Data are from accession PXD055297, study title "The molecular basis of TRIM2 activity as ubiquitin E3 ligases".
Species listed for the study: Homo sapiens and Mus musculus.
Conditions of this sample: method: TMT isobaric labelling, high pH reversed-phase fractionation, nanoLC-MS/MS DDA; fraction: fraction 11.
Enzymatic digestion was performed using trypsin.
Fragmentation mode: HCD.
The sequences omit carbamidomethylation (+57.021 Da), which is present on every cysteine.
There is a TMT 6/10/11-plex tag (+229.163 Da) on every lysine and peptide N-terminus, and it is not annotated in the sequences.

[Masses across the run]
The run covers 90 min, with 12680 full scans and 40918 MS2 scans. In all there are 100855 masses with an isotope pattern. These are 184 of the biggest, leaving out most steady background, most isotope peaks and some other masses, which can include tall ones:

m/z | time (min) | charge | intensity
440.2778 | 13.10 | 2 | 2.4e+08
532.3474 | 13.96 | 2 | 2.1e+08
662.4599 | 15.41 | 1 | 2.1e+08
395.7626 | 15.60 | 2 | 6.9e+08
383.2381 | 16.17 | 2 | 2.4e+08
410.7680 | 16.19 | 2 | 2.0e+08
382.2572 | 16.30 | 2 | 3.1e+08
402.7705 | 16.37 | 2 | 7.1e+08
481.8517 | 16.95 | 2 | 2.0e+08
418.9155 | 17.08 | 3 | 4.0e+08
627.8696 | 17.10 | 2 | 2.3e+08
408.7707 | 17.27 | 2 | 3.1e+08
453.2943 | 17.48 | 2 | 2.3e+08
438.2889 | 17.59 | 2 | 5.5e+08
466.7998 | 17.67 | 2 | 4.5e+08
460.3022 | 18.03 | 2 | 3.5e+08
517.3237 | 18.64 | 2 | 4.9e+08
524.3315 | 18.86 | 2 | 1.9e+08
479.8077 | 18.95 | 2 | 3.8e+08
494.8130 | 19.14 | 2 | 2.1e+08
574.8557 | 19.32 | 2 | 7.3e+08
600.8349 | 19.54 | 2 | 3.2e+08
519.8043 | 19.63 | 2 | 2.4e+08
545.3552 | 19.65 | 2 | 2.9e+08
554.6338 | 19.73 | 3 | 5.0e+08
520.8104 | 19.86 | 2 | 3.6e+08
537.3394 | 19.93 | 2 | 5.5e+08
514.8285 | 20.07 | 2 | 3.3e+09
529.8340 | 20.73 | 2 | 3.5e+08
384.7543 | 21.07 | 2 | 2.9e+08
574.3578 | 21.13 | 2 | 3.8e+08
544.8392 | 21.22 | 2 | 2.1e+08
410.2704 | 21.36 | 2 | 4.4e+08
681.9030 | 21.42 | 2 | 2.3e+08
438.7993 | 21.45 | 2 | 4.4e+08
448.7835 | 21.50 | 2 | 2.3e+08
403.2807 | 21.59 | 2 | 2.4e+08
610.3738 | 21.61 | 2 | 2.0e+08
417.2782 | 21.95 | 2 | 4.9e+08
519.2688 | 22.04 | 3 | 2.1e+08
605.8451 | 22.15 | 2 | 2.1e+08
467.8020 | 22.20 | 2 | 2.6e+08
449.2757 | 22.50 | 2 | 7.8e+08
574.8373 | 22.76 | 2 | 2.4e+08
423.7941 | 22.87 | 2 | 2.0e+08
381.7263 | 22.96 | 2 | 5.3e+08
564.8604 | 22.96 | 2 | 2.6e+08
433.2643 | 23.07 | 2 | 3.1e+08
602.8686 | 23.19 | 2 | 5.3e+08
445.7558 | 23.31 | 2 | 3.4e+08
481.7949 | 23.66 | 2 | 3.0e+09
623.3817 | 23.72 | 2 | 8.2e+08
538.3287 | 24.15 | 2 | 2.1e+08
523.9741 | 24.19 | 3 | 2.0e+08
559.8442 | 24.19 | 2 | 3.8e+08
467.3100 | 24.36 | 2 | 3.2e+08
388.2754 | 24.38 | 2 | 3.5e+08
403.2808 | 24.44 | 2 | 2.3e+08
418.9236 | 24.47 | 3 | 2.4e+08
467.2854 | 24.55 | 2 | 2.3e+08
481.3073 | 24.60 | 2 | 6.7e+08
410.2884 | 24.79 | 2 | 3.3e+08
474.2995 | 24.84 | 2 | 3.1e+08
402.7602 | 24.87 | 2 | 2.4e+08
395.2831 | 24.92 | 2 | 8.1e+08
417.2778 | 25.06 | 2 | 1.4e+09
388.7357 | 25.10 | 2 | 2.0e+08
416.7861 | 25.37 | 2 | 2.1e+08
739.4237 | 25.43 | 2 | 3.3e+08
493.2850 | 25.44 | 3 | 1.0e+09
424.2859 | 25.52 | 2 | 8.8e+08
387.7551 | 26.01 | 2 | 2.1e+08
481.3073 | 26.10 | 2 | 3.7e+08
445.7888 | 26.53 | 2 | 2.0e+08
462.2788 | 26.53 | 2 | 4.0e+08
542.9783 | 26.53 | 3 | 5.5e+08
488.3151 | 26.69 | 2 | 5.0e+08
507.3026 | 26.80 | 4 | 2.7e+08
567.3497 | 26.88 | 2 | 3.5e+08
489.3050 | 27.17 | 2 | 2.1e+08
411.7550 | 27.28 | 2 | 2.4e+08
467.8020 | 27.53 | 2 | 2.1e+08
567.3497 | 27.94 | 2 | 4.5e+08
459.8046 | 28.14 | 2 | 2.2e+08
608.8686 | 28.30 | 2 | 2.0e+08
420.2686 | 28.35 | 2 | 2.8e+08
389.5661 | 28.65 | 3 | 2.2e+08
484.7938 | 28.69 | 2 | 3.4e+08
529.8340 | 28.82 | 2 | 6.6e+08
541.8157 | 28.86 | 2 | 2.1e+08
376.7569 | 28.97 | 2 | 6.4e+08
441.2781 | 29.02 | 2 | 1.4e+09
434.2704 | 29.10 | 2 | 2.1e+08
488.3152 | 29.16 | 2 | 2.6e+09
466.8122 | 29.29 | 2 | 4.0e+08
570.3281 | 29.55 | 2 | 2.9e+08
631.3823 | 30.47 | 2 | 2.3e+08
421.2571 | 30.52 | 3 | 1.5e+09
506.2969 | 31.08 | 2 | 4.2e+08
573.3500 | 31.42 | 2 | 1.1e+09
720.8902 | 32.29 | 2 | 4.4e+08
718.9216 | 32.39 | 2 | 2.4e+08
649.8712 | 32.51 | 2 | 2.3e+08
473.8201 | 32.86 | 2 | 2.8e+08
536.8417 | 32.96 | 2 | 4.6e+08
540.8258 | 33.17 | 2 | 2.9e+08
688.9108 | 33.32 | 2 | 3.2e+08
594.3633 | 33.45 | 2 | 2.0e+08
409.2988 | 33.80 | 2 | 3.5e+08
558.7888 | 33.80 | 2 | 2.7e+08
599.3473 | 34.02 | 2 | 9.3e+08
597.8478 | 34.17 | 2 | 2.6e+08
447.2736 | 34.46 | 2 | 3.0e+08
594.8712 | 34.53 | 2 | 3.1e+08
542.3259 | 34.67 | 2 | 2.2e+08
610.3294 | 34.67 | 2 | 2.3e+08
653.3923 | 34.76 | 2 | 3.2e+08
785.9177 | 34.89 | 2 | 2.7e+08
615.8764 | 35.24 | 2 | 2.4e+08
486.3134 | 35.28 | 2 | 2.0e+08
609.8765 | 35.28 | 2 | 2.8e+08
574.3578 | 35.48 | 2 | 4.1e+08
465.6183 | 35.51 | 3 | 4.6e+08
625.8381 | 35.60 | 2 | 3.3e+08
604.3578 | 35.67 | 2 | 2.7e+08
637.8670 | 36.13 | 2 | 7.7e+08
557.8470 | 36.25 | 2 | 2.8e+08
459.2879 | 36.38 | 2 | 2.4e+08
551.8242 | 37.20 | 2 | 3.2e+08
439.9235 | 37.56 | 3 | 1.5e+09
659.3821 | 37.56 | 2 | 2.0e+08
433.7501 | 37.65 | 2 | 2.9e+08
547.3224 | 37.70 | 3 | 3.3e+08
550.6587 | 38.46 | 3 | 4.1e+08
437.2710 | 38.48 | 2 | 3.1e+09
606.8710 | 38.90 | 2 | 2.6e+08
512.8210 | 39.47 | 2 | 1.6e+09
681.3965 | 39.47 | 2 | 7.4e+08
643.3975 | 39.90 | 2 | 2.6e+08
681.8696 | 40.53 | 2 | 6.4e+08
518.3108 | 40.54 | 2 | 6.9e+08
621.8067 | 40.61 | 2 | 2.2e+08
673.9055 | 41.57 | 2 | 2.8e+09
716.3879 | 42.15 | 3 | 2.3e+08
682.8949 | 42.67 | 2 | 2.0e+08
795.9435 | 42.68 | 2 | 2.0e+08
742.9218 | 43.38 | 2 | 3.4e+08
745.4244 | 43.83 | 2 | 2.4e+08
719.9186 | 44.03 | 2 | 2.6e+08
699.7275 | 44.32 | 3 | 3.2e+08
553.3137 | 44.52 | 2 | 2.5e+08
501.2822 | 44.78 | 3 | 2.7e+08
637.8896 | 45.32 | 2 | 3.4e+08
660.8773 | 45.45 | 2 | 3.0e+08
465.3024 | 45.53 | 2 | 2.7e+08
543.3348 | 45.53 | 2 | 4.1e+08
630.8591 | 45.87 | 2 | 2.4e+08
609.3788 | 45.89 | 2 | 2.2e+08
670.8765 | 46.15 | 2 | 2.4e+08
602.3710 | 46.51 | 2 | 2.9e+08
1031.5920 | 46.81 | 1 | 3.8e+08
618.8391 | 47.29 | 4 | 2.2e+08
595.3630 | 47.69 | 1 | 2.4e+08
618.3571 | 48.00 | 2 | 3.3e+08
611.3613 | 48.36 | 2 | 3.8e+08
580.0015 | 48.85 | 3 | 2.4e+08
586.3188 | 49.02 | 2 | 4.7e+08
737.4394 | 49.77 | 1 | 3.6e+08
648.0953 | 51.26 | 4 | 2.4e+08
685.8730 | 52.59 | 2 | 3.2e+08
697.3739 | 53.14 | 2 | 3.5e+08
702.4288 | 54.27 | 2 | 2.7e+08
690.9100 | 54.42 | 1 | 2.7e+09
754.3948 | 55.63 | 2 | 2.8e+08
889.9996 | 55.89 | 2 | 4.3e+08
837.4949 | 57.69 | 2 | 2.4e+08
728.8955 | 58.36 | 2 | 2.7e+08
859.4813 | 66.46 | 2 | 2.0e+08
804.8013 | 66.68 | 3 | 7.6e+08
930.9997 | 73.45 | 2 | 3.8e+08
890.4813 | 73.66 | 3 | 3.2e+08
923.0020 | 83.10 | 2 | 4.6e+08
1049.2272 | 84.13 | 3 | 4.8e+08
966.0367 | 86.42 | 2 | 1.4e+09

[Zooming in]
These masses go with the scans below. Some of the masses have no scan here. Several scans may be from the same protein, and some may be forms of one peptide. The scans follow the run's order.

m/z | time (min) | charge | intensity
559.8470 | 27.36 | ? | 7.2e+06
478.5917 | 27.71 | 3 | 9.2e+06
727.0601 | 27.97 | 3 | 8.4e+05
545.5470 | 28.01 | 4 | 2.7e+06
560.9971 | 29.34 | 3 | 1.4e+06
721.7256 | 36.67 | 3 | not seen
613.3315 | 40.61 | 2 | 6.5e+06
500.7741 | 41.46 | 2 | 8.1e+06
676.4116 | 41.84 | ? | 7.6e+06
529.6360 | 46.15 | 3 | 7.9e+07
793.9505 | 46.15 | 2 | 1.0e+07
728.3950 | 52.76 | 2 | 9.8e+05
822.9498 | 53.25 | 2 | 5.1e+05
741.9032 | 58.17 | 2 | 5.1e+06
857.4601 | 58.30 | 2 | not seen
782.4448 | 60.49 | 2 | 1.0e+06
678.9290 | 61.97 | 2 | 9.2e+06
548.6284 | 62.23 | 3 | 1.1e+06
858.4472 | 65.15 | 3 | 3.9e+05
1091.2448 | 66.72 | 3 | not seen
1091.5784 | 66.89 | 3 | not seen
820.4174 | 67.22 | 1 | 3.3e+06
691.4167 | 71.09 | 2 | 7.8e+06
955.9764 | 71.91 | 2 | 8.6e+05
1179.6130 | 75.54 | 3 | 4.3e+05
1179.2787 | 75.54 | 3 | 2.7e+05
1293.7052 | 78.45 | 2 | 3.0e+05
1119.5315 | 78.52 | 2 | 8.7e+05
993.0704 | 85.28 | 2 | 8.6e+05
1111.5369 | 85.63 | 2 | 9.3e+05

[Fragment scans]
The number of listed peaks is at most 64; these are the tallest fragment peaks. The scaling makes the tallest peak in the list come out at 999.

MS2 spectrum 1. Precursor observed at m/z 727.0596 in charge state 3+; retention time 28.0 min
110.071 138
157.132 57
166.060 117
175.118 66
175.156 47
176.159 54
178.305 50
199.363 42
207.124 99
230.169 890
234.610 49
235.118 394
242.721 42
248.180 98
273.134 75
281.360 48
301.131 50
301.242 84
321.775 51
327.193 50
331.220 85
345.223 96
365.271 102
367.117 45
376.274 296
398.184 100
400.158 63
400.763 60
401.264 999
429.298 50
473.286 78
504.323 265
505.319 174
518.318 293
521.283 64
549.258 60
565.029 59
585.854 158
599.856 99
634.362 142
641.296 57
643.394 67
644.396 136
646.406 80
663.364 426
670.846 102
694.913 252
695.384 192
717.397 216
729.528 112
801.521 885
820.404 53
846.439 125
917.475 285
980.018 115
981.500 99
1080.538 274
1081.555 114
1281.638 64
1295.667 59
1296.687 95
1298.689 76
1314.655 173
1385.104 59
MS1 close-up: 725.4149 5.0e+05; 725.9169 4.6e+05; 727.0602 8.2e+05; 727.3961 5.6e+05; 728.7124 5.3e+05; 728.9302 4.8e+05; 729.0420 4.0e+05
Top hit: VKDPHYAEM[Oxidation]EEK
P(correct): 98%
Competing matches: none in contention
From: Chromodomain-helicase-DNA-binding protein 3 (CHD3, Q12873, Homo sapiens)
Assignments: 376.274 = y1; 505.319 = y2; 634.362 = y3; 641.296 = y8 2+; 801.521 = b3; 401.264 = b3 2+; 518.318 = b5 2+; 599.856 = b6 2+; 717.397 = y4-CH4SO; 846.439 = y5-CH4SO; 1080.538 = y7-CH4SO; 1314.655 = y9-CH4SO; 917.475 = y11-NH3 2+; 301.242 = a1; 398.184 = internal PHY; 110.071 = immonium H; 230.169 = tag ion

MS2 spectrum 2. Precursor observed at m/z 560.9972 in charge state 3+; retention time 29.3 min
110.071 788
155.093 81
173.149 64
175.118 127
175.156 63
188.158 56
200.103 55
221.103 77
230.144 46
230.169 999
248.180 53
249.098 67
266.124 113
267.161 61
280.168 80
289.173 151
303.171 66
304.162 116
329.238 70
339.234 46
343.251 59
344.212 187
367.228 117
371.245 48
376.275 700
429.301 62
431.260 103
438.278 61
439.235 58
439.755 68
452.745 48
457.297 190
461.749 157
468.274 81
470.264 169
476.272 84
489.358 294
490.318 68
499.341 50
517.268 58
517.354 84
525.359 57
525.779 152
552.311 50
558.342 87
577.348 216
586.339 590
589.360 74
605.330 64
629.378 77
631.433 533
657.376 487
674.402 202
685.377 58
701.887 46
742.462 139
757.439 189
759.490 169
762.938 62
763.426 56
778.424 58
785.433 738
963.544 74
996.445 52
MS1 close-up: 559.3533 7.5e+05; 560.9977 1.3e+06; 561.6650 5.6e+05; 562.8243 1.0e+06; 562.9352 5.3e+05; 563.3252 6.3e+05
Top hit: NLEAQHQAAIK
P(correct): 99%
Competing matches: none in contention
From: Pericentrin (Pcnt, P48725)
Assignments: 376.275 = y1; 489.358 = y2; 631.433 = y4; 759.490 = y5; 344.212 = b1; 457.297 = b2; 586.339 = b3; 657.376 = b4; 785.433 = b5; 461.749 = b6 2+; 525.779 = b7 2+; 742.462 = y5-NH3; 452.745 = b6-H2O 2+; 517.268 = b7-NH3 2+; 429.301 = a2; 558.342 = a3; 629.378 = a4; 757.439 = a5; 200.103 = internal AQ; 266.124 = internal QH; 110.071 = immonium H; 230.169 = tag ion

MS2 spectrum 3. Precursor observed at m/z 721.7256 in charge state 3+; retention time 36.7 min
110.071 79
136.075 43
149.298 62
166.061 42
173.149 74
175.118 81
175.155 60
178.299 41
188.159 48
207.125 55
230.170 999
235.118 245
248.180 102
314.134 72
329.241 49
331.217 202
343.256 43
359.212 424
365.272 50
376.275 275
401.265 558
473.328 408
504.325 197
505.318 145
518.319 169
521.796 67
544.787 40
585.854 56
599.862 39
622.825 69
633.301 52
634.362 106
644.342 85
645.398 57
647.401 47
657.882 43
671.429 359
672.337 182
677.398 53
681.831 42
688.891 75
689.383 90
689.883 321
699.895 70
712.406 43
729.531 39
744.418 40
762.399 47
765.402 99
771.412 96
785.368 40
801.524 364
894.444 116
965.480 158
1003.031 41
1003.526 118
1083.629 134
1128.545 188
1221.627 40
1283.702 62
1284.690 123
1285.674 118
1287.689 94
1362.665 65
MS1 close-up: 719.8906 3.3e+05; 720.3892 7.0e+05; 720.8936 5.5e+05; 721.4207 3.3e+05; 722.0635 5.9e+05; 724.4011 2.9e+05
Relative to scan 1, this peptide measures about 16.00 Da lighter. The peaks in common include that scan's b3, b3 2+, b5 2+, y1, y2 and y3. Shifted by that mass, divided by the ion's charge: that scan's y8 2+ to 633.301.
Top hit: VKDPHYAEMEEK
P(correct): 99%
Competing matches: none in contention
From: Chromodomain-helicase-DNA-binding protein 3 (CHD3, Q12873, Homo sapiens)
Assignments: 376.275 = y1; 505.318 = y2; 634.362 = y3; 765.402 = y4; 894.444 = y5; 965.480 = y6; 1128.545 = y7; 633.301 = y8 2+; 1362.665 = y9; 681.831 = y9 2+; 329.241 = b1; 801.524 = b3; 401.265 = b3 2+; 518.319 = b5 2+; 699.895 = b8 2+; 110.071 = immonium H; 136.075 = immonium Y; 230.170 = tag ion

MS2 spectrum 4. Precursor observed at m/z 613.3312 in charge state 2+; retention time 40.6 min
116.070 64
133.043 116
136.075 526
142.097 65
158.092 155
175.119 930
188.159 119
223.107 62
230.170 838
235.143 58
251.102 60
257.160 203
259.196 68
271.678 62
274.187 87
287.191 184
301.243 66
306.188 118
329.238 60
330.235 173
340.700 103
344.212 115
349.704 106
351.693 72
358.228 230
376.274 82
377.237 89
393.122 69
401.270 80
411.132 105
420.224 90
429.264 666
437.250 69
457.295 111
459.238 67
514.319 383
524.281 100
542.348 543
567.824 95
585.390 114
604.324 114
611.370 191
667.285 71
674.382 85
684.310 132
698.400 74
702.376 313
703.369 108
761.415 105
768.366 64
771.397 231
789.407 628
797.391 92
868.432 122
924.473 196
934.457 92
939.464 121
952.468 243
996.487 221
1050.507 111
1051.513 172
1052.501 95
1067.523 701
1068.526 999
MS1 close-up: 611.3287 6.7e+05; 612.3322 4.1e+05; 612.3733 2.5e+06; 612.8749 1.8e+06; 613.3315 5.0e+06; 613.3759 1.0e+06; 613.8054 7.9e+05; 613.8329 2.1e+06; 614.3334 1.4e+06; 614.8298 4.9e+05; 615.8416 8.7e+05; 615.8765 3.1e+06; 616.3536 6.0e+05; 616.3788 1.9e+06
Top hit: GAAICSYVR
P(correct): 99%
Competing matches: none in contention
From: Alpha-1,3/1,6-mannosyltransferase ALG2 (Alg2, Q9DBE8)
Assignments: 175.119 = y1; 274.187 = y2; 437.250 = y3; 524.281 = y4; 684.310 = y5; 797.391 = y6; 868.432 = y7; 939.464 = y8; 287.191 = b1; 358.228 = b2; 429.264 = b3; 542.348 = b4; 702.376 = b5; 789.407 = b6; 952.468 = b7; 158.092 = y1-NH3; 257.160 = y2-NH3; 420.224 = y3-NH3; 667.285 = y5-NH3; 771.397 = b6-H2O; 934.457 = b7-H2O; 259.196 = a1; 330.235 = a2; 401.270 = a3; 674.382 = a5; 761.415 = a6; 924.473 = a7; 604.324 = precursor-H2O 2+; 223.107 = internal SY-CO; 251.102 = internal SY; 393.122 = internal CSY-H2O; 411.132 = internal CSY; 133.043 = immonium C(cam); 136.075 = immonium Y; 230.170 = tag ion

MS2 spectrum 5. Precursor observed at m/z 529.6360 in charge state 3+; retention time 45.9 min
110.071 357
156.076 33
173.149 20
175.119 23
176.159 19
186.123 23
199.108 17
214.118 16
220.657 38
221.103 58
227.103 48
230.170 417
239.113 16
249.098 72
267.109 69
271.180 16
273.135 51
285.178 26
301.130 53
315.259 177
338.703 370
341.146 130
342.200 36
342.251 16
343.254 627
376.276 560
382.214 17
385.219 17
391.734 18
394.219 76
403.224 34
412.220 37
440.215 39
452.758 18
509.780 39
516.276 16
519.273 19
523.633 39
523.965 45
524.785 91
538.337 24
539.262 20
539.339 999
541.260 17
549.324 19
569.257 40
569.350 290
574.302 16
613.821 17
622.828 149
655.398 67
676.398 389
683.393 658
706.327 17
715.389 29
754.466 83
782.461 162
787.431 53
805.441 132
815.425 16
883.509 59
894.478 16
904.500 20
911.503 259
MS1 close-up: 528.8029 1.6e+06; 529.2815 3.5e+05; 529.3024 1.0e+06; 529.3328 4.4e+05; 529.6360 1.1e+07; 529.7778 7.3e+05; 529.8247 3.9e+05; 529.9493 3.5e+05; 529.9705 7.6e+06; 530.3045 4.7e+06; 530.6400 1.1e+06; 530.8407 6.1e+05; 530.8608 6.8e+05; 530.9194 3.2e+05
Top hit: IPENVEHYK
P(correct): 99%
Competing matches: none in contention
From: Alpha-1,3/1,6-mannosyltransferase ALG2 (Alg2, Q9DBE8)
Assignments: 376.276 = y1; 539.339 = y2; 676.398 = y3; 338.703 = y3 2+; 805.441 = y4; 403.224 = y4 2+; 452.758 = y5 2+; 509.780 = y6 2+; 574.302 = y7 2+; 622.828 = y8 2+; 343.254 = b1; 569.350 = b3; 683.393 = b4; 782.461 = b5; 911.503 = b6; 524.785 = b7 2+; 787.431 = y4-H2O; 394.219 = y4-H2O 2+; 613.821 = y8-H2O 2+; 894.478 = b6-NH3; 516.276 = b7-NH3 2+; 315.259 = a1; 655.398 = a4; 754.466 = a5; 883.509 = a6; 523.633 = precursor-H2O 3+; 523.965 = precursor-NH3 3+; 186.123 = internal NV-CO; 199.108 = internal PE-CO; 214.118 = internal NV; 227.103 = internal PE; 239.113 = internal EH-CO; 249.098 = internal EH-H2O; 267.109 = internal EH; 273.135 = internal HY-CO; 301.130 = internal HY; 341.146 = internal PEN; 440.215 = internal PENV; 569.257 = internal PENVE; 110.071 = immonium H; 230.170 = tag ion

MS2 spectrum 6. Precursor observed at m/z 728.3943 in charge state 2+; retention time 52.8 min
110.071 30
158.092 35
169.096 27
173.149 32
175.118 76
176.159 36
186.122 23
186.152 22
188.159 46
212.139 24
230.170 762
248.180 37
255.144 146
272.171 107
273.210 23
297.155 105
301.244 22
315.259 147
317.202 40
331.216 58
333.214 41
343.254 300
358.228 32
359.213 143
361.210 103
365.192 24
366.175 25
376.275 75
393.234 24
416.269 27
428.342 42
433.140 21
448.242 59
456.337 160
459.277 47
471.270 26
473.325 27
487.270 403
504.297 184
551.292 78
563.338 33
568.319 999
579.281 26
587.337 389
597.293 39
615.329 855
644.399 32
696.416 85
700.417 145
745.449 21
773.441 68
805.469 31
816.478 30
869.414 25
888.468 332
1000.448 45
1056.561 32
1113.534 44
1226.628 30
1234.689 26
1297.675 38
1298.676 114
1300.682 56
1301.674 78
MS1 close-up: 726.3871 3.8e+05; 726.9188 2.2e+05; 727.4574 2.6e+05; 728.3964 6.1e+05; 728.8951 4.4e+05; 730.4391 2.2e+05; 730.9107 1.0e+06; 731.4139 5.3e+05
Top hit: LIMGEDPAQPR
P(correct): 99%
Competing matches: none in contention
From: Chromodomain-helicase-DNA-binding protein 3 (CHD3, Q12873, Homo sapiens)
Assignments: 175.118 = y1; 272.171 = y2; 471.270 = y4; 568.319 = y5; 869.414 = y8; 1000.448 = y9; 1113.534 = y10; 343.254 = b1; 456.337 = b2; 644.399 = b4; 773.441 = b5; 888.468 = b6; 1056.561 = b8; 158.092 = y1-NH3; 255.144 = y2-NH3; 551.292 = y5-NH3; 315.259 = a1; 428.342 = a2; 745.449 = a5; 297.155 = internal PAQ; 433.140 = internal MGED; 230.170 = tag ion

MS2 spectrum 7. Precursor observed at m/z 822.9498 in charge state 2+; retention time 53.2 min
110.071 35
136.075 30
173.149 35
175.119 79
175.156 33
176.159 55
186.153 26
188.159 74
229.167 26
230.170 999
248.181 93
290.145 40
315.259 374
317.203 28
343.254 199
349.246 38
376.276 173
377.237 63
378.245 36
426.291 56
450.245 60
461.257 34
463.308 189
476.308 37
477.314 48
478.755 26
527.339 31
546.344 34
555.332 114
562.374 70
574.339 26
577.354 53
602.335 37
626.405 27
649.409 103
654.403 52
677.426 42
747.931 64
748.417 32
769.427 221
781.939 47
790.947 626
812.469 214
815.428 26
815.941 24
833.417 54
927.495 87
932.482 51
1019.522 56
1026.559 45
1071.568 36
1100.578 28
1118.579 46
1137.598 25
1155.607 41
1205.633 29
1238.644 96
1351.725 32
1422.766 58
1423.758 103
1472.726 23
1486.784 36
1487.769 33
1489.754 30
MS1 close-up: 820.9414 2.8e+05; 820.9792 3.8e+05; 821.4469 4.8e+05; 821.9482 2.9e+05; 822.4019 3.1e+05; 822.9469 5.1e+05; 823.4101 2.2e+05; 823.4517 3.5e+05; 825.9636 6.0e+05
Top hit: IM[Oxidation]EVDYSVSK
P(correct): 99%
Competing matches: none in contention
From: Insulin-like growth factor 2 mRNA-binding protein 2 (Igf2bp2, Q5SF07)
Assignments: 376.276 = y1; 463.308 = y2; 562.374 = y3; 649.409 = y4; 812.469 = y5; 927.495 = y6; 1026.559 = y7; 1155.607 = y8; 343.254 = b1; 833.417 = b5; 1137.598 = y8-H2O; 1238.644 = y9-CH4SO; 426.291 = b2-CH4SO; 555.332 = b3-CH4SO; 654.403 = b4-CH4SO; 769.427 = b5-CH4SO; 1019.522 = b7-CH4SO; 315.259 = a1; 790.947 = precursor-CH4SO 2+; 136.075 = immonium Y; 230.170 = tag ion

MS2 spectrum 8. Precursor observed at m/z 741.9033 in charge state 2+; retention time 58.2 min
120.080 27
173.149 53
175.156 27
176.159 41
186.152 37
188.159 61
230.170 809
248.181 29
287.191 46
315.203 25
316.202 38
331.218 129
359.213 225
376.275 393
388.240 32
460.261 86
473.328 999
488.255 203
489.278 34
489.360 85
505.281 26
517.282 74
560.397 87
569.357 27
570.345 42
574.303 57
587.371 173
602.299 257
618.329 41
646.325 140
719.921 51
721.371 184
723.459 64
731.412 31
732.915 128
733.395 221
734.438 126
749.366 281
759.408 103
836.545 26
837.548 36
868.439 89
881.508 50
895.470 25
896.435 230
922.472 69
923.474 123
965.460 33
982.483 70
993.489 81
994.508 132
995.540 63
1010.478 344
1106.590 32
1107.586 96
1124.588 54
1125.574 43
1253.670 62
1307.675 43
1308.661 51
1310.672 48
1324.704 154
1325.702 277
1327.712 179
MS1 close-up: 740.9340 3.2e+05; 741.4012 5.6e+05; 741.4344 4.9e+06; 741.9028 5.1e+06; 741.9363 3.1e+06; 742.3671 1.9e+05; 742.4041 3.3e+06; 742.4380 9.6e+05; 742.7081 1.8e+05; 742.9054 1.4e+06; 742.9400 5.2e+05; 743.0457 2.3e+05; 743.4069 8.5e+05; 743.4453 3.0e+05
Top hit: EENFFNPK
P(correct): 99%
Competing matches: none in contention
From: Insulin-like growth factor 2 mRNA-binding protein 2 (Igf2bp2, Q5SF07)
Assignments: 376.275 = y1; 473.328 = y2; 587.371 = y3; 734.438 = y4; 881.508 = y5; 1124.588 = y7; 359.213 = b1; 488.255 = b2; 602.299 = b3; 749.366 = b4; 896.435 = b5; 1010.478 = b6; 569.357 = y3-H2O; 570.345 = y3-NH3; 1106.590 = y7-H2O; 331.218 = a1; 460.261 = a2; 574.303 = a3; 721.371 = a4; 868.439 = a5; 982.483 = a6; 733.395 = precursor-NH3 2+; 120.080 = immonium F; 230.170 = tag ion
Looks chimeric with: GTEELYAIK (2+, m/z 741.43): 388.240 = b2; 489.360 = y2; 517.282 = b3; 560.397 = y3; 646.325 = b4; 723.459 = y4; 759.408 = b5; 836.545 = y5; 922.472 = b6

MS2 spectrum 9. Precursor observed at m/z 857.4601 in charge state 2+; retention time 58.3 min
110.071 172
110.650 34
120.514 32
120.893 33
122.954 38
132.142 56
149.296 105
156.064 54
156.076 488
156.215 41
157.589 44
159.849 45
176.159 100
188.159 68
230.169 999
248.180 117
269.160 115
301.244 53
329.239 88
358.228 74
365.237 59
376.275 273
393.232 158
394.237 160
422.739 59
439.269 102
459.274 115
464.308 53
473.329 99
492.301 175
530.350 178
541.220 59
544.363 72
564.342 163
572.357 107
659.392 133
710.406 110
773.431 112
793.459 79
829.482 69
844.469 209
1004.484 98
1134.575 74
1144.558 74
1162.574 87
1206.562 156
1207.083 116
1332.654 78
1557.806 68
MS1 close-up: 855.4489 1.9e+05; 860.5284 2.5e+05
Top hit: QTISNACGTIGLIH
P(correct): 99%
Competing matches: none in contention
From: Ubiquitin carboxyl-terminal hydrolase isozyme L3 (Uchl3, Q9JKB1)
Assignments: 156.076 = y1; 269.160 = y2; 439.269 = y4; 358.228 = b1; 459.274 = b2; 572.357 = b3; 659.392 = b4; 773.431 = b5; 844.469 = b6; 1162.574 = b9; 1332.654 = b11; 1144.558 = b9-H2O; 544.363 = a3; 1134.575 = a9; 110.071 = immonium H; 230.169 = tag ion

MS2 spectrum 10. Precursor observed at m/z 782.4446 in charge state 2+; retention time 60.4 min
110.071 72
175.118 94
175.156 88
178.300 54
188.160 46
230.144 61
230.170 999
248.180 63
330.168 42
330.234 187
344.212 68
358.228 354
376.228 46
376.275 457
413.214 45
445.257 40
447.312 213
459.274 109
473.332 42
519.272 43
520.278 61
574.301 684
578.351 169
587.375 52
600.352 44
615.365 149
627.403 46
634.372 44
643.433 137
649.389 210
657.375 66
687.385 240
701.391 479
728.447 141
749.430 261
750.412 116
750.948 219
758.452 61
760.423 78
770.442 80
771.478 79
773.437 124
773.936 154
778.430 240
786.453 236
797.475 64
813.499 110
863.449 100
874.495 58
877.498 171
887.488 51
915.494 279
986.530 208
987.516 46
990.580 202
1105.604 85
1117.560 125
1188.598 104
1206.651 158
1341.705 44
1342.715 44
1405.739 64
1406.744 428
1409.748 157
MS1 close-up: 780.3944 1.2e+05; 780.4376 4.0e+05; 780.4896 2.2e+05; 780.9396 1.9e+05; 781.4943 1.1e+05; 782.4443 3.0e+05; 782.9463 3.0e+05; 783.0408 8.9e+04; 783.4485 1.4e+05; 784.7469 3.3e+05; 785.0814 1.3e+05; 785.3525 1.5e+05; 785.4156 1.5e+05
Top hit: QSELSLM[Oxidation]GPK
P(correct): 99%
Competing matches: none in contention
From: Pericentrin (Pcnt, P48725)
Assignments: 376.275 = y1; 473.332 = y2; 877.498 = y6; 990.580 = y7; 1206.651 = y9; 358.228 = b1; 445.257 = b2; 574.301 = b3; 687.385 = b4; 887.488 = b6; 1188.598 = b9; 813.499 = y6-CH4SO; 330.234 = a1; 773.437 = precursor-H2O 2+; 773.936 = precursor-NH3 2+; 230.170 = tag ion

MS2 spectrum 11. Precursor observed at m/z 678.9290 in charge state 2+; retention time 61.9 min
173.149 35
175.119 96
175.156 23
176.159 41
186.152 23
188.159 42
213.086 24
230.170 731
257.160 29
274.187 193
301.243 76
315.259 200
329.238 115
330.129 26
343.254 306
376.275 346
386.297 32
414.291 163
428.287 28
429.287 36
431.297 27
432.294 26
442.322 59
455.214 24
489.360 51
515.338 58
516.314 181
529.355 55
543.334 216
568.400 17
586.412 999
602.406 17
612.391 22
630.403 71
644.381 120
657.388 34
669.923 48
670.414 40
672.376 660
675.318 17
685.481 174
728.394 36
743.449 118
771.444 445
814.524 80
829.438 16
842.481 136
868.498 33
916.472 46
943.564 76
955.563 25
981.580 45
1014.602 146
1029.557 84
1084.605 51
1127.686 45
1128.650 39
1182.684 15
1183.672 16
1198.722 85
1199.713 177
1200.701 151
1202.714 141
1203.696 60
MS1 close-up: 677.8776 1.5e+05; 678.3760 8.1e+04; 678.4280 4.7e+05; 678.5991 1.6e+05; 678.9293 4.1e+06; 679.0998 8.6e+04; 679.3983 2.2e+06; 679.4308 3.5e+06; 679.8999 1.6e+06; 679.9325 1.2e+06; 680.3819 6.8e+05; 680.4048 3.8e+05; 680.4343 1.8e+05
Top hit: LAEEVPLK
P(correct): 99%
Competing matches: none in contention
From: Insulin-like growth factor 2 mRNA-binding protein 2 (Igf2bp2, Q5SF07)
Assignments: 376.275 = y1; 489.360 = y2; 586.412 = y3; 685.481 = y4; 814.524 = y5; 943.564 = y6; 1014.602 = y7; 343.254 = b1; 414.291 = b2; 543.334 = b3; 672.376 = b4; 771.444 = b5; 868.498 = b6; 981.580 = b7; 568.400 = y3-H2O; 315.259 = a1; 386.297 = a2; 515.338 = a3; 644.381 = a4; 743.449 = a5; 669.923 = precursor-H2O 2+; 670.414 = precursor-NH3 2+; 330.129 = internal AEE; 455.214 = internal EEVP; 230.170 = tag ion
Looks chimeric with: VLSTPDLEVR (2+, m/z 679.40): 175.119 = y1; 274.187 = y2; 442.322 = b2; 516.314 = y4; 529.355 = b3; 630.403 = b4; 728.394 = y6; 829.438 = y7; 842.481 = b6; 916.472 = y8; 955.563 = b7; 1029.557 = y9; 1084.605 = b8; 1183.672 = b9

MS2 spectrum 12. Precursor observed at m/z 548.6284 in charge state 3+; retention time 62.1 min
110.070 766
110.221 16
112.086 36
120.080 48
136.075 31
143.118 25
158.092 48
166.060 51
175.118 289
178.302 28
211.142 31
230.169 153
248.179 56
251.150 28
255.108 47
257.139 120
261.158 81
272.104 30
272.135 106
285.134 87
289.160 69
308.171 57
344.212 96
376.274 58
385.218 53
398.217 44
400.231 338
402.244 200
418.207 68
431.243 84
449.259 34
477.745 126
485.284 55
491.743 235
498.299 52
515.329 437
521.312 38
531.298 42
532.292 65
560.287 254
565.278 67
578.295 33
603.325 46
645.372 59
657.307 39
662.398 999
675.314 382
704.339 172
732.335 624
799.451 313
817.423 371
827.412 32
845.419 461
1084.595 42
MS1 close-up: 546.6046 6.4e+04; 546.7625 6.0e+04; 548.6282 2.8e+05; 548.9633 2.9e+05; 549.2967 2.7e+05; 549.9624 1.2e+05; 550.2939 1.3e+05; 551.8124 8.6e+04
Top hit: NSEN[Deamidated]GIHFLLNR
P(correct): 99%
Competing matches: none in contention
From: G-rich sequence factor 1 (Grsf1, Q8C5Q4)
Assignments: 175.118 = y1; 289.160 = y2; 402.244 = y3; 515.329 = y4; 662.398 = y5; 799.451 = y6; 400.231 = y6 2+; 485.284 = y8 2+; 1084.595 = y9; 344.212 = b1; 431.243 = b2; 560.287 = b3; 675.314 = b4; 732.335 = b5; 845.419 = b6; 491.743 = b7 2+; 565.278 = b8 2+; 158.092 = y1-NH3; 272.135 = y2-NH3; 385.218 = y3-NH3; 498.299 = y4-NH3; 645.372 = y5-NH3; 657.307 = b4-H2O; 827.412 = b6-H2O; 532.292 = a3; 704.339 = a5; 817.423 = a6; 251.150 = internal IH; 257.139 = internal HF-CO; 261.158 = internal FL; 285.134 = internal HF; 308.171 = internal GIH; 398.217 = internal IHF; 110.070 = immonium H; 112.086 = immonium R-NH3; 120.080 = immonium F; 230.169 = tag ion

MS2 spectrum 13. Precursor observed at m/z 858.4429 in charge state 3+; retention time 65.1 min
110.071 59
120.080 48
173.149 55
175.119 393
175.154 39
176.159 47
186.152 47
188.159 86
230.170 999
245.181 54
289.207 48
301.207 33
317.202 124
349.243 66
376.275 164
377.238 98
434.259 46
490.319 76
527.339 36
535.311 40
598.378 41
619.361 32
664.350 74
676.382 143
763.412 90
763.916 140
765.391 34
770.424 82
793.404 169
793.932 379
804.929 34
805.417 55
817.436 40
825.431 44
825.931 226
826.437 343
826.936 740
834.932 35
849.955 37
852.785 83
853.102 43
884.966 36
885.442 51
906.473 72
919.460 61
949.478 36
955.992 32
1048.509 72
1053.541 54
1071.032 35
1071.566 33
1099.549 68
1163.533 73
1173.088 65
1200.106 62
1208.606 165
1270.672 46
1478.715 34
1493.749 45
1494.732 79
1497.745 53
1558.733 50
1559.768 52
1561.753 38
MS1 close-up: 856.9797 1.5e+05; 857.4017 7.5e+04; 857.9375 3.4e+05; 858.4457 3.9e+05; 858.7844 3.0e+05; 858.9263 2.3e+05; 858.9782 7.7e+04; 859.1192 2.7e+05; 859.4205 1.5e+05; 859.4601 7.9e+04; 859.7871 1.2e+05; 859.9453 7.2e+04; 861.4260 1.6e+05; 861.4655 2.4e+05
Top hit: FGTEELFKDENEGENK
P(correct): 90%
Competing matches: none in contention
From: Chromodomain-helicase-DNA-binding protein 3 (CHD3, Q12873, Homo sapiens)
Assignments: 376.275 = y1; 490.319 = y2; 619.361 = y3; 676.382 = y4; 805.417 = y5; 919.460 = y6; 1048.509 = y7; 1163.533 = y8; 377.238 = b1; 434.259 = b2; 535.311 = b3; 664.350 = b4; 793.404 = b5; 906.473 = b6; 1053.541 = b7; 763.412 = b9 2+; 884.966 = b11 2+; 949.478 = b12 2+; 1099.549 = b15 2+; 825.431 = y10-H2O 2+; 825.931 = y10-NH3 2+; 349.243 = a1; 765.391 = a5; 852.785 = precursor-NH3 3+; 120.080 = immonium F; 230.170 = tag ion; 763.916 = b9 2+ isotope; 826.437 = y10-NH3 2+ isotope

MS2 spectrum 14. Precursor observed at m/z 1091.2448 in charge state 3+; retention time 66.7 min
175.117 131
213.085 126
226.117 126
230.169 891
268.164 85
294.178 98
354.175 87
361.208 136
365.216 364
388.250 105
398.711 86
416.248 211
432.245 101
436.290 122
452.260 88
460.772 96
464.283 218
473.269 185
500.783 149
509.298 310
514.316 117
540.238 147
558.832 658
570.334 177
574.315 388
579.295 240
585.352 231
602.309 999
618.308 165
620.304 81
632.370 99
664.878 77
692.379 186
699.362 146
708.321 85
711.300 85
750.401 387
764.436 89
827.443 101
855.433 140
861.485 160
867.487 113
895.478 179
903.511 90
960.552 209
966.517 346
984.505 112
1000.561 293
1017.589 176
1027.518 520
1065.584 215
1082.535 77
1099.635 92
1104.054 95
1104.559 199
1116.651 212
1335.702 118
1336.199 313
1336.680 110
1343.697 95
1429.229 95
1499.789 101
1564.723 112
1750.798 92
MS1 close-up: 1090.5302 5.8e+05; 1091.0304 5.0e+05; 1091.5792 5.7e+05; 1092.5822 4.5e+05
Top hit: WGEPPVAVPAPQQADGNPDVPPPRPLQGR
P(correct): 99%
Competing matches: none in contention
From: Chromodomain-helicase-DNA-binding protein 3 (CHD3, Q12873, Homo sapiens)
Assignments: 175.117 = y1; 570.334 = y5; 460.772 = y8 2+; 1017.589 = y9; 509.298 = y9 2+; 1116.651 = y10; 558.832 = y10 2+; 664.878 = y12 2+; 1499.789 = y14; 750.401 = y14 2+; 1104.054 = y21 2+; 1335.702 = y26 2+; 416.248 = b1; 473.269 = b2; 602.309 = b3; 699.362 = b4; 895.478 = b6; 966.517 = b7; 1065.584 = b8; 903.511 = y8-NH3; 452.260 = y8-NH3 2+; 1000.561 = y9-NH3; 500.783 = y9-NH3 2+; 1099.635 = y10-NH3; 388.250 = a1; 574.315 = a3; 867.487 = a6; 213.085 = internal PD; 226.117 = internal PQ; 268.164 = internal PVA; 294.178 = internal PPV; 354.175 = internal PQQ; 365.216 = internal PPVA; 464.283 = internal PPVAV; 540.238 = internal PQQAD; 230.169 = tag ion; 1104.559 = y21 2+ isotope; 1336.199 = y26 2+ isotope

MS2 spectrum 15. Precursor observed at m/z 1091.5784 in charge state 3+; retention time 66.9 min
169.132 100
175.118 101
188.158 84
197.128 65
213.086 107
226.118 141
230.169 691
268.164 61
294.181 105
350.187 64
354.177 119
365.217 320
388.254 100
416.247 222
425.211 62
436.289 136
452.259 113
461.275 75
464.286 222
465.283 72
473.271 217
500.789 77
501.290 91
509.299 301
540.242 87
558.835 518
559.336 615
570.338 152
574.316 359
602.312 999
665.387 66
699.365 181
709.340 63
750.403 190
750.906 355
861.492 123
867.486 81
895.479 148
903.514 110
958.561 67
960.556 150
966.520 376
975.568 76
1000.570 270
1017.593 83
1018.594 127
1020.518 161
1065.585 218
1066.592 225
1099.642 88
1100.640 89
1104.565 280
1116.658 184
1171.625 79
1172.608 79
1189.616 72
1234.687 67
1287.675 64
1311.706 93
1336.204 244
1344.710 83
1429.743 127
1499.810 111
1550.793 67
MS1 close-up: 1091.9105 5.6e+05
Top hit: WGEPPVAVPAPQ[Deamidated]QADGNPDVPPPRPLQGR
P(correct): 35%
Competing matches: WGEPPVAVPAPQQ[Deamidated]ADGNPDVPPPRPLQGR, probability 35%; WGEPPVAVPAPQQADGNPDVPPPRPLQGR at M+1, probability 10%
From: Chromodomain-helicase-DNA-binding protein 3 (CHD3, Q12873, Homo sapiens)
Assignments under the best match: 175.118 = y1; 570.338 = y5; 1017.593 = y9; 509.299 = y9 2+; 1116.658 = y10; 558.835 = y10 2+; 1499.810 = y14; 750.403 = y14 2+; 1020.518 = y19 2+; 1104.565 = y21 2+; 1189.616 = y23 2+; 1287.675 = y25 2+; 1336.204 = y26 2+; 416.247 = b1; 473.271 = b2; 602.312 = b3; 699.365 = b4; 895.479 = b6; 966.520 = b7; 1065.585 = b8; 903.514 = y8-NH3; 452.259 = y8-NH3 2+; 1000.570 = y9-NH3; 500.789 = y9-NH3 2+; 1099.642 = y10-NH3; 1311.706 = y12-NH3; 388.254 = a1; 574.316 = a3; 867.486 = a6; 169.132 = internal PV-CO; 197.128 = internal PV; 213.086 = internal PD; 268.164 = internal PVA; 294.181 = internal PPV; 365.217 = internal PPVA; 464.286 = internal PPVAV; 230.169 = tag ion; 501.290 = y9-NH3 2+ isotope; 559.336 = y10 2+ isotope; 1066.592 = b8 isotope; 1100.640 = y10-NH3 isotope

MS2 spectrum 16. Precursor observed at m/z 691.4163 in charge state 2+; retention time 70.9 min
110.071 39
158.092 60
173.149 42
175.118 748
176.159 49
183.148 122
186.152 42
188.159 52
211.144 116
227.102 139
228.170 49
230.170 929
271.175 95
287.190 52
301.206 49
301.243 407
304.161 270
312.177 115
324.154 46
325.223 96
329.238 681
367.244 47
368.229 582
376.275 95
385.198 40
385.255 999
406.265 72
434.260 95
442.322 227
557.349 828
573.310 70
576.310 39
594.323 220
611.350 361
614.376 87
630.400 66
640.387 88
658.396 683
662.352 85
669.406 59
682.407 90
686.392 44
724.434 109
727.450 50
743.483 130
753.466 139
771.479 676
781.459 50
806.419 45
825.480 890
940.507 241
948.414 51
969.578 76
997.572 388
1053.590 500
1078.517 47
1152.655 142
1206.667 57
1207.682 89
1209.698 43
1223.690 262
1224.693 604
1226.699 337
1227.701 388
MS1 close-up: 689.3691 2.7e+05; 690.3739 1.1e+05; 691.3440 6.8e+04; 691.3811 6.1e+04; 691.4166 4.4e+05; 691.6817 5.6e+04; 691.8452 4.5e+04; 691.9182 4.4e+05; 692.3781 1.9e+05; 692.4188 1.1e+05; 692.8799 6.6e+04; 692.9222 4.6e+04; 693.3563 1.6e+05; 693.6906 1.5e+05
Top hit: VIDTIPEPLR
P(correct): 99%
Competing matches: none in contention
From: Lon protease homolog, mitochondrial (Lonp1, Q8CGK3)
Assignments: 175.118 = y1; 385.255 = y3; 611.350 = y5; 724.434 = y6; 825.480 = y7; 940.507 = y8; 1053.590 = y9; 329.238 = b1; 442.322 = b2; 557.349 = b3; 658.396 = b4; 771.479 = b5; 997.572 = b7; 158.092 = y1-NH3; 271.175 = y2-NH3; 367.244 = y3-H2O; 368.229 = y3-NH3; 594.323 = y5-NH3; 640.387 = b4-H2O; 753.466 = b5-H2O; 301.243 = a1; 630.400 = a4; 743.483 = a5; 969.578 = a7; 682.407 = precursor-H2O 2+; 183.148 = internal IP-CO; 211.144 = internal IP; 227.102 = internal PE; 324.154 = internal PEP; 230.170 = tag ion

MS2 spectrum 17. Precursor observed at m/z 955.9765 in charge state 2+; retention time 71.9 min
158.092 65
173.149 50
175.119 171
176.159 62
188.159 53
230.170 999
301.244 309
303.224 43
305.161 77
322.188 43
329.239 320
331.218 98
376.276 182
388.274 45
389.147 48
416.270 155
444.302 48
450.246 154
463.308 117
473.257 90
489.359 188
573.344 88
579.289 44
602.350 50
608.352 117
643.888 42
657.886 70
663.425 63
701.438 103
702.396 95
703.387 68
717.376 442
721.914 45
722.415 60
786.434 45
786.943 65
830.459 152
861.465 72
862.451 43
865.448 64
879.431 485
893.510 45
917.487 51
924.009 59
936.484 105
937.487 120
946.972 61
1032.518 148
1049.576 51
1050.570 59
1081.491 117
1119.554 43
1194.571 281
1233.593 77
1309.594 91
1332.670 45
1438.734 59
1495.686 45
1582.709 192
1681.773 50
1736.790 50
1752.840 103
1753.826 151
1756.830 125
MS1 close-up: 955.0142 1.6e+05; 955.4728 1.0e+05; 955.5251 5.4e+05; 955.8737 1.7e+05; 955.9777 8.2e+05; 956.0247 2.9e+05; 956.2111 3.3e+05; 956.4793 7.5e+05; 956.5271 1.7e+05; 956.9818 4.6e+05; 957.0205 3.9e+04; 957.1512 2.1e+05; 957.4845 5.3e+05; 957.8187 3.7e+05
Top hit: VSWDISDSNVEQFR
P(correct): 99%
Competing matches: none in contention
From: Collagen alpha-1(XIV) chain (Col14a1, Q80X19)
Assignments: 175.119 = y1; 322.188 = y2; 450.246 = y3; 579.289 = y4; 879.431 = y7; 1081.491 = y9; 1194.571 = y10; 1309.594 = y11; 1495.686 = y12; 1582.709 = y13; 329.239 = b1; 416.270 = b2; 602.350 = b3; 717.376 = b4; 830.459 = b5; 917.487 = b6; 1032.518 = b7; 1119.554 = b8; 1233.593 = b9; 1332.670 = b10; 158.092 = y1-NH3; 305.161 = y2-NH3; 301.244 = a1; 388.274 = a2; 946.972 = precursor-H2O 2+; 389.147 = internal SWD; 230.170 = tag ion

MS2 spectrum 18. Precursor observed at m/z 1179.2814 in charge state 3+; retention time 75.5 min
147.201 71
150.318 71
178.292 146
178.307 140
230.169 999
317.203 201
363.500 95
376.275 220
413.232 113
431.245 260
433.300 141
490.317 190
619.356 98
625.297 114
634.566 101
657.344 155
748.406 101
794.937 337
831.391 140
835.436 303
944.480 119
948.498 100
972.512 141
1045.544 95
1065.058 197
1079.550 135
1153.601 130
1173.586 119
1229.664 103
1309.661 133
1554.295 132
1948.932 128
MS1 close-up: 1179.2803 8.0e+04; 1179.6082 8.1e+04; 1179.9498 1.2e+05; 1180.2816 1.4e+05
Top hit: SNPESSLTWKPQEQGVTEMISEEGGK
P(correct): 99%
Competing matches: none in contention
From: Sentrin-specific protease 2 (Senp2, Q91ZX6)
Assignments: 376.275 = y1; 433.300 = y2; 490.317 = y3; 619.356 = y4; 748.406 = y5; 835.436 = y6; 1079.550 = y8; 1309.661 = y10; 317.203 = b1; 431.245 = b2; 657.344 = b4; 831.391 = b6; 944.480 = b7; 1045.544 = b8; 794.937 = b10 2+; 413.232 = b2-H2O; 1173.586 = precursor-NH3 3+; 230.169 = tag ion

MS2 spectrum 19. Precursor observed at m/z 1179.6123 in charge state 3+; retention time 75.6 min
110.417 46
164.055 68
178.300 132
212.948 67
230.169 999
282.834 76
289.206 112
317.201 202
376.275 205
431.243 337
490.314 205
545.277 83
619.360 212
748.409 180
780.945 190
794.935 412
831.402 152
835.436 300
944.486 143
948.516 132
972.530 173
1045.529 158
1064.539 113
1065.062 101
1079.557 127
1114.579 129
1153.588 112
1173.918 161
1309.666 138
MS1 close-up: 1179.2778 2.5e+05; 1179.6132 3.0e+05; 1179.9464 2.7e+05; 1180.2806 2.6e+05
Top hit: SNPESSLTWKPQEQGVTEMISEEGGK at M+1
P(correct): 90%
Competing matches: none in contention
From: Sentrin-specific protease 2 (Senp2, Q91ZX6)
Assignments: 376.275 = y1; 490.314 = y3; 619.360 = y4; 748.409 = y5; 835.436 = y6; 948.516 = y7; 1079.557 = y8; 317.201 = b1; 431.243 = b2; 831.402 = b6; 944.486 = b7; 1045.529 = b8; 794.935 = b10 2+; 289.206 = a1; 230.169 = tag ion

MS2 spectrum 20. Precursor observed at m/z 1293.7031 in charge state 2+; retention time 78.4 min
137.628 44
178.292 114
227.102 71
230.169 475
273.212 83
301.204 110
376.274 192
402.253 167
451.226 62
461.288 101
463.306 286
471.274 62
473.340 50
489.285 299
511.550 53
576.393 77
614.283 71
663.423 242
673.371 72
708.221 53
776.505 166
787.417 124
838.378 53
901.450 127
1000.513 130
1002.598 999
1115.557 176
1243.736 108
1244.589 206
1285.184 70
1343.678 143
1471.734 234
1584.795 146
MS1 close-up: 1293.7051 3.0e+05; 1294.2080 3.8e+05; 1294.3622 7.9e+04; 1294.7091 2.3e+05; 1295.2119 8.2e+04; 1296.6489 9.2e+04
Top hit: ATSPSNNVDEVQIPEISLSK
P(correct): 99%
Competing matches: none in contention
From: Lysine-rich nucleolar protein 1 (Knop1, Q9Z2Q2)
Assignments: 376.274 = y1; 463.306 = y2; 576.393 = y3; 663.423 = y4; 776.505 = y5; 1002.598 = y7; 1243.736 = y9; 301.204 = b1; 402.253 = b2; 489.285 = b3; 673.371 = b5; 787.417 = b6; 901.450 = b7; 1000.513 = b8; 1115.557 = b9; 1244.589 = b10; 1343.678 = b11; 1471.734 = b12; 1584.795 = b13; 471.274 = b3-H2O; 273.212 = a1; 461.288 = a3; 1285.184 = precursor-NH3 2+; 227.102 = internal PE; 230.169 = tag ion

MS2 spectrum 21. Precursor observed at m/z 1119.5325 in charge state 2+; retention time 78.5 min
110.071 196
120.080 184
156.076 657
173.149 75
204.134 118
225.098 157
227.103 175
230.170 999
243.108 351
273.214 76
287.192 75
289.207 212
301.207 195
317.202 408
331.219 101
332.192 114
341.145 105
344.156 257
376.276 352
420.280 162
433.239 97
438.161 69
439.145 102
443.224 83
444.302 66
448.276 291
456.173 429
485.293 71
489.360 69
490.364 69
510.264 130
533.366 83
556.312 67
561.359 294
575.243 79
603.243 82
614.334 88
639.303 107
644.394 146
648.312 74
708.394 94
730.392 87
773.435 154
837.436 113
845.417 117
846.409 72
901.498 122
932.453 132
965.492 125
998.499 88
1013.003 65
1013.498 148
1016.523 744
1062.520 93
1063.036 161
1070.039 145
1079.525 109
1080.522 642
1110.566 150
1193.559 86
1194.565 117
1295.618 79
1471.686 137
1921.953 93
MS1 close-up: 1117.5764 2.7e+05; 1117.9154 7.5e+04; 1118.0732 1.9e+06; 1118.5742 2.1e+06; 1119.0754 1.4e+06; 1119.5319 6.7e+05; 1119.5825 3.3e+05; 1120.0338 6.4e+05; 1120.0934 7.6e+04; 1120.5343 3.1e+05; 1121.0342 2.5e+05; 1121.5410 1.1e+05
Top hit: AFLM[Oxidation]EQDPENDFLVTSH
P(correct): 99%
Competing matches: none in contention
From: Lon protease homolog, mitochondrial (Lonp1, Q8CGK3)
Assignments: 156.076 = y1; 243.108 = y2; 344.156 = y3; 443.224 = y4; 556.312 = y5; 932.453 = y8; 301.207 = b1; 448.276 = b2; 561.359 = b3; 708.394 = b4; 837.436 = b5; 965.492 = b6; 1080.522 = b7; 225.098 = y2-H2O; 644.394 = b4-CH4SO; 773.435 = b5-CH4SO; 901.498 = b6-CH4SO; 1016.523 = b7-CH4SO; 1062.520 = b7-H2O; 1471.686 = b11-CH4SO; 273.214 = a1; 420.280 = a2; 533.366 = a3; 341.145 = internal QDP; 456.173 = internal DPEN; 603.243 = internal PENDF; 110.071 = immonium H; 120.080 = immonium F; 230.170 = tag ion

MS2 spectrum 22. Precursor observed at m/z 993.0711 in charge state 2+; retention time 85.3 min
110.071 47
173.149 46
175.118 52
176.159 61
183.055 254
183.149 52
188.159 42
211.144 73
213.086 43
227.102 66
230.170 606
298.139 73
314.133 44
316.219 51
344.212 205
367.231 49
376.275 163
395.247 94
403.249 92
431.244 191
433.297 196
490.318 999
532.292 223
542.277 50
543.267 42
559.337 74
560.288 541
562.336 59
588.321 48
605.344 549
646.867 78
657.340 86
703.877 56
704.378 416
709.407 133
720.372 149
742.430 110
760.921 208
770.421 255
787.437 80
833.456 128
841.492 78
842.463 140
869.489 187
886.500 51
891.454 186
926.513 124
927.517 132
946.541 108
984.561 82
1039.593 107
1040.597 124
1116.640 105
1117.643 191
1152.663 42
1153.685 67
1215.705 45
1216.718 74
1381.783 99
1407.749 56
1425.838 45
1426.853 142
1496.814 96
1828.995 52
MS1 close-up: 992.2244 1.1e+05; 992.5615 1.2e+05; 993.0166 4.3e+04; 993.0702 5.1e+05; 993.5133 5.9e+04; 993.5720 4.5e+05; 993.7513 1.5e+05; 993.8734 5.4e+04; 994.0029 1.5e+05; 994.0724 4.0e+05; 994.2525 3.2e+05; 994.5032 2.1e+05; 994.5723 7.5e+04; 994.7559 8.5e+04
Top hit: NSEPLVGIILDN[Deamidated]GGK
P(correct): 99%
Competing matches: none in contention
From: Collagen alpha-1(XIV) chain (Col14a1, Q80X19)
Assignments: 376.275 = y1; 433.297 = y2; 490.318 = y3; 605.344 = y4; 720.372 = y5; 833.456 = y6; 946.541 = y7; 1116.640 = y9; 1215.705 = y10; 1425.838 = y12; 344.212 = b1; 431.244 = b2; 560.288 = b3; 657.340 = b4; 770.421 = b5; 869.489 = b6; 926.513 = b7; 1039.593 = b8; 588.321 = y4-NH3; 542.277 = b3-H2O; 316.219 = a1; 403.249 = a2; 532.292 = a3; 742.430 = a5; 841.492 = a6; 984.561 = precursor-NH3 2+; 183.149 = internal PL-CO; 211.144 = internal PL; 227.102 = internal EP; 314.133 = internal SEP; 367.231 = internal PLVG; 230.170 = tag ion; 927.517 = b7 isotope; 1040.597 = b8 isotope

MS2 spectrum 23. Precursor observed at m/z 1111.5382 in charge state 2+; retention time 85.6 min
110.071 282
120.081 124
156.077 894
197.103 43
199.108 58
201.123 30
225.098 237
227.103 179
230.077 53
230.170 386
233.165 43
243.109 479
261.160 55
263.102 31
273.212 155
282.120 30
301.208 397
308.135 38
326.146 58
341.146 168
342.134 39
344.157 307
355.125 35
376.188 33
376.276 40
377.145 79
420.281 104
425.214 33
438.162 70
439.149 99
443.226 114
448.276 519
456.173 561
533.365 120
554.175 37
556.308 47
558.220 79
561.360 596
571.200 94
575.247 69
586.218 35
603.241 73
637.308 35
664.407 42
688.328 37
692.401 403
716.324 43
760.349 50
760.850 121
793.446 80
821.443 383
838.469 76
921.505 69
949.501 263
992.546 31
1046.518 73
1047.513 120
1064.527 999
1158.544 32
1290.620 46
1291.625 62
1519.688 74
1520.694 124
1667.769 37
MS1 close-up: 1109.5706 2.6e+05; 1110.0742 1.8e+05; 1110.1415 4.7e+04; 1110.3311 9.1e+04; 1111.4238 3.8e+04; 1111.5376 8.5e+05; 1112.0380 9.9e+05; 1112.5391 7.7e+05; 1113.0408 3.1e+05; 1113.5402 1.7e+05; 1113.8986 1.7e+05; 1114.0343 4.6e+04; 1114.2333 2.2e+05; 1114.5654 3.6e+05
Against scan 21, this peptide measures about 15.99 Da lighter. The peaks in common include scan 21's b1, b2, b3, y1, y2, y3, y4 and y5. Moved by the same mass: scan 21's b4 to 692.401, b5 to 821.443, b6 to 949.501, b7 to 1064.527.
Top hit: AFLMEQDPENDFLVTSH
P(correct): 99%
Competing matches: none in contention
From: Lon protease homolog, mitochondrial (Lonp1, Q8CGK3)
Assignments: 156.077 = y1; 243.109 = y2; 344.157 = y3; 443.226 = y4; 556.308 = y5; 1158.544 = y10; 301.208 = b1; 448.276 = b2; 561.360 = b3; 692.401 = b4; 821.443 = b5; 949.501 = b6; 1064.527 = b7; 1290.620 = b9; 1519.688 = b11; 225.098 = y2-H2O; 326.146 = y3-H2O; 425.214 = y4-H2O; 1046.518 = b7-H2O; 273.212 = a1; 420.281 = a2; 533.365 = a3; 664.407 = a4; 793.446 = a5; 921.505 = a6; 199.108 = internal PE-CO; 201.123 = internal VT; 227.103 = internal PE; 230.077 = internal ND; 233.165 = internal FL-CO; 261.160 = internal FL; 263.102 = internal DF; 341.146 = internal QDP; 376.188 = internal DFL; 377.145 = internal NDF; 456.173 = internal DPEN; 603.241 = internal PENDF; 716.324 = internal PENDFL; 110.071 = immonium H; 120.081 = immonium F; 230.170 = tag ion; 1291.625 = b9 isotope; 1520.694 = b11 isotope

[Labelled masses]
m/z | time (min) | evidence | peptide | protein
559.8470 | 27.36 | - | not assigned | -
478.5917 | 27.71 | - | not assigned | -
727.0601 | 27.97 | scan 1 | VKDPHYAEM[Oxidation]EEK | CHD3
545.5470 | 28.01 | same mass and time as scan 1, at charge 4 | VKDPHYAEM[Oxidation]EEK | CHD3
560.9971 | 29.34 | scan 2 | NLEAQHQAAIK | Pcnt
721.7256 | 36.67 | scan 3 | VKDPHYAEMEEK | CHD3
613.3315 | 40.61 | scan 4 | GAAICSYVR | Alg2
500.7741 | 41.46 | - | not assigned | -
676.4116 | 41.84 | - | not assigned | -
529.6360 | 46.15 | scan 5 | IPENVEHYK | Alg2
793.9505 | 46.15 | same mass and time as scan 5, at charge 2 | IPENVEHYK | Alg2
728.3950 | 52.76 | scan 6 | LIMGEDPAQPR | CHD3
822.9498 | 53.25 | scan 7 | IM[Oxidation]EVDYSVSK | Igf2bp2
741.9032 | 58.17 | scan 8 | EENFFNPK | Igf2bp2
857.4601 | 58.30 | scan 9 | QTISNACGTIGLIH | Uchl3
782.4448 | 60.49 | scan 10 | QSELSLM[Oxidation]GPK | Pcnt
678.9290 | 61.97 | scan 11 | LAEEVPLK | Igf2bp2
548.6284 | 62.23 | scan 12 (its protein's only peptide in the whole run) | NSEN[Deamidated]GIHFLLNR | Grsf1 (rests on one peptide)
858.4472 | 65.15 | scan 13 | FGTEELFKDENEGENK | CHD3
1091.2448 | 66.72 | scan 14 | WGEPPVAVPAPQQADGNPDVPPPRPLQGR | CHD3
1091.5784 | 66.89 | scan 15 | WGEPPVAVPAPQ[Deamidated]QADGNPDVPPPRPLQGR (modification uncertain) | CHD3
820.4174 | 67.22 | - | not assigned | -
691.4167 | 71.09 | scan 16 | VIDTIPEPLR | Lonp1
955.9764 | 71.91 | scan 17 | VSWDISDSNVEQFR | Col14a1
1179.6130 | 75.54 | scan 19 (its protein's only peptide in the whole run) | SNPESSLTWKPQEQGVTEMISEEGGK at M+1 | Senp2 (rests on one peptide)
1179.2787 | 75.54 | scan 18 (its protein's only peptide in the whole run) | SNPESSLTWKPQEQGVTEMISEEGGK | Senp2 (rests on one peptide)
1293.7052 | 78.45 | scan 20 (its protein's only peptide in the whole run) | ATSPSNNVDEVQIPEISLSK | Knop1 (rests on one peptide)
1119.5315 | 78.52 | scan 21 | AFLM[Oxidation]EQDPENDFLVTSH | Lonp1
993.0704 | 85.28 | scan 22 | NSEPLVGIILDN[Deamidated]GGK | Col14a1
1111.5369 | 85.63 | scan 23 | AFLMEQDPENDFLVTSH | Lonp1

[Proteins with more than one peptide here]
- Scans 1, 3, 6, 13, 14 and 15: 4 peptides of Chromodomain-helicase-DNA-binding protein 3 (CHD3, Q12873, Homo sapiens). These scans cover residues 517-545, 609-620, 686-696 and 1231-1246 of its 2000 residues.
- Scans 2 and 10: 2 peptides of Pericentrin (Pcnt, P48725). These scans cover residues 280-290 and 1475-1484 of its 2898 residues.
- Scans 4 and 5: 2 peptides of Alpha-1,3/1,6-mannosyltransferase ALG2 (Alg2, Q9DBE8). These scans cover residues 85-93 and 274-282 of its 415 residues.
- Scans 7, 8 and 11: 3 peptides of Insulin-like growth factor 2 mRNA-binding protein 2 (Igf2bp2, Q5SF07). These scans cover residues 68-77, 264-271 and 491-498 of its 592 residues.
- Scans 16, 21 and 23: 2 peptides of Lon protease homolog, mitochondrial (Lonp1, Q8CGK3). These scans cover residues 630-639 and 812-828 of its 949 residues.
- Scans 17 and 22: 2 peptides of Collagen alpha-1(XIV) chain (Col14a1, Q80X19). These scans cover residues 754-767 and 1313-1327 of its 1797 residues.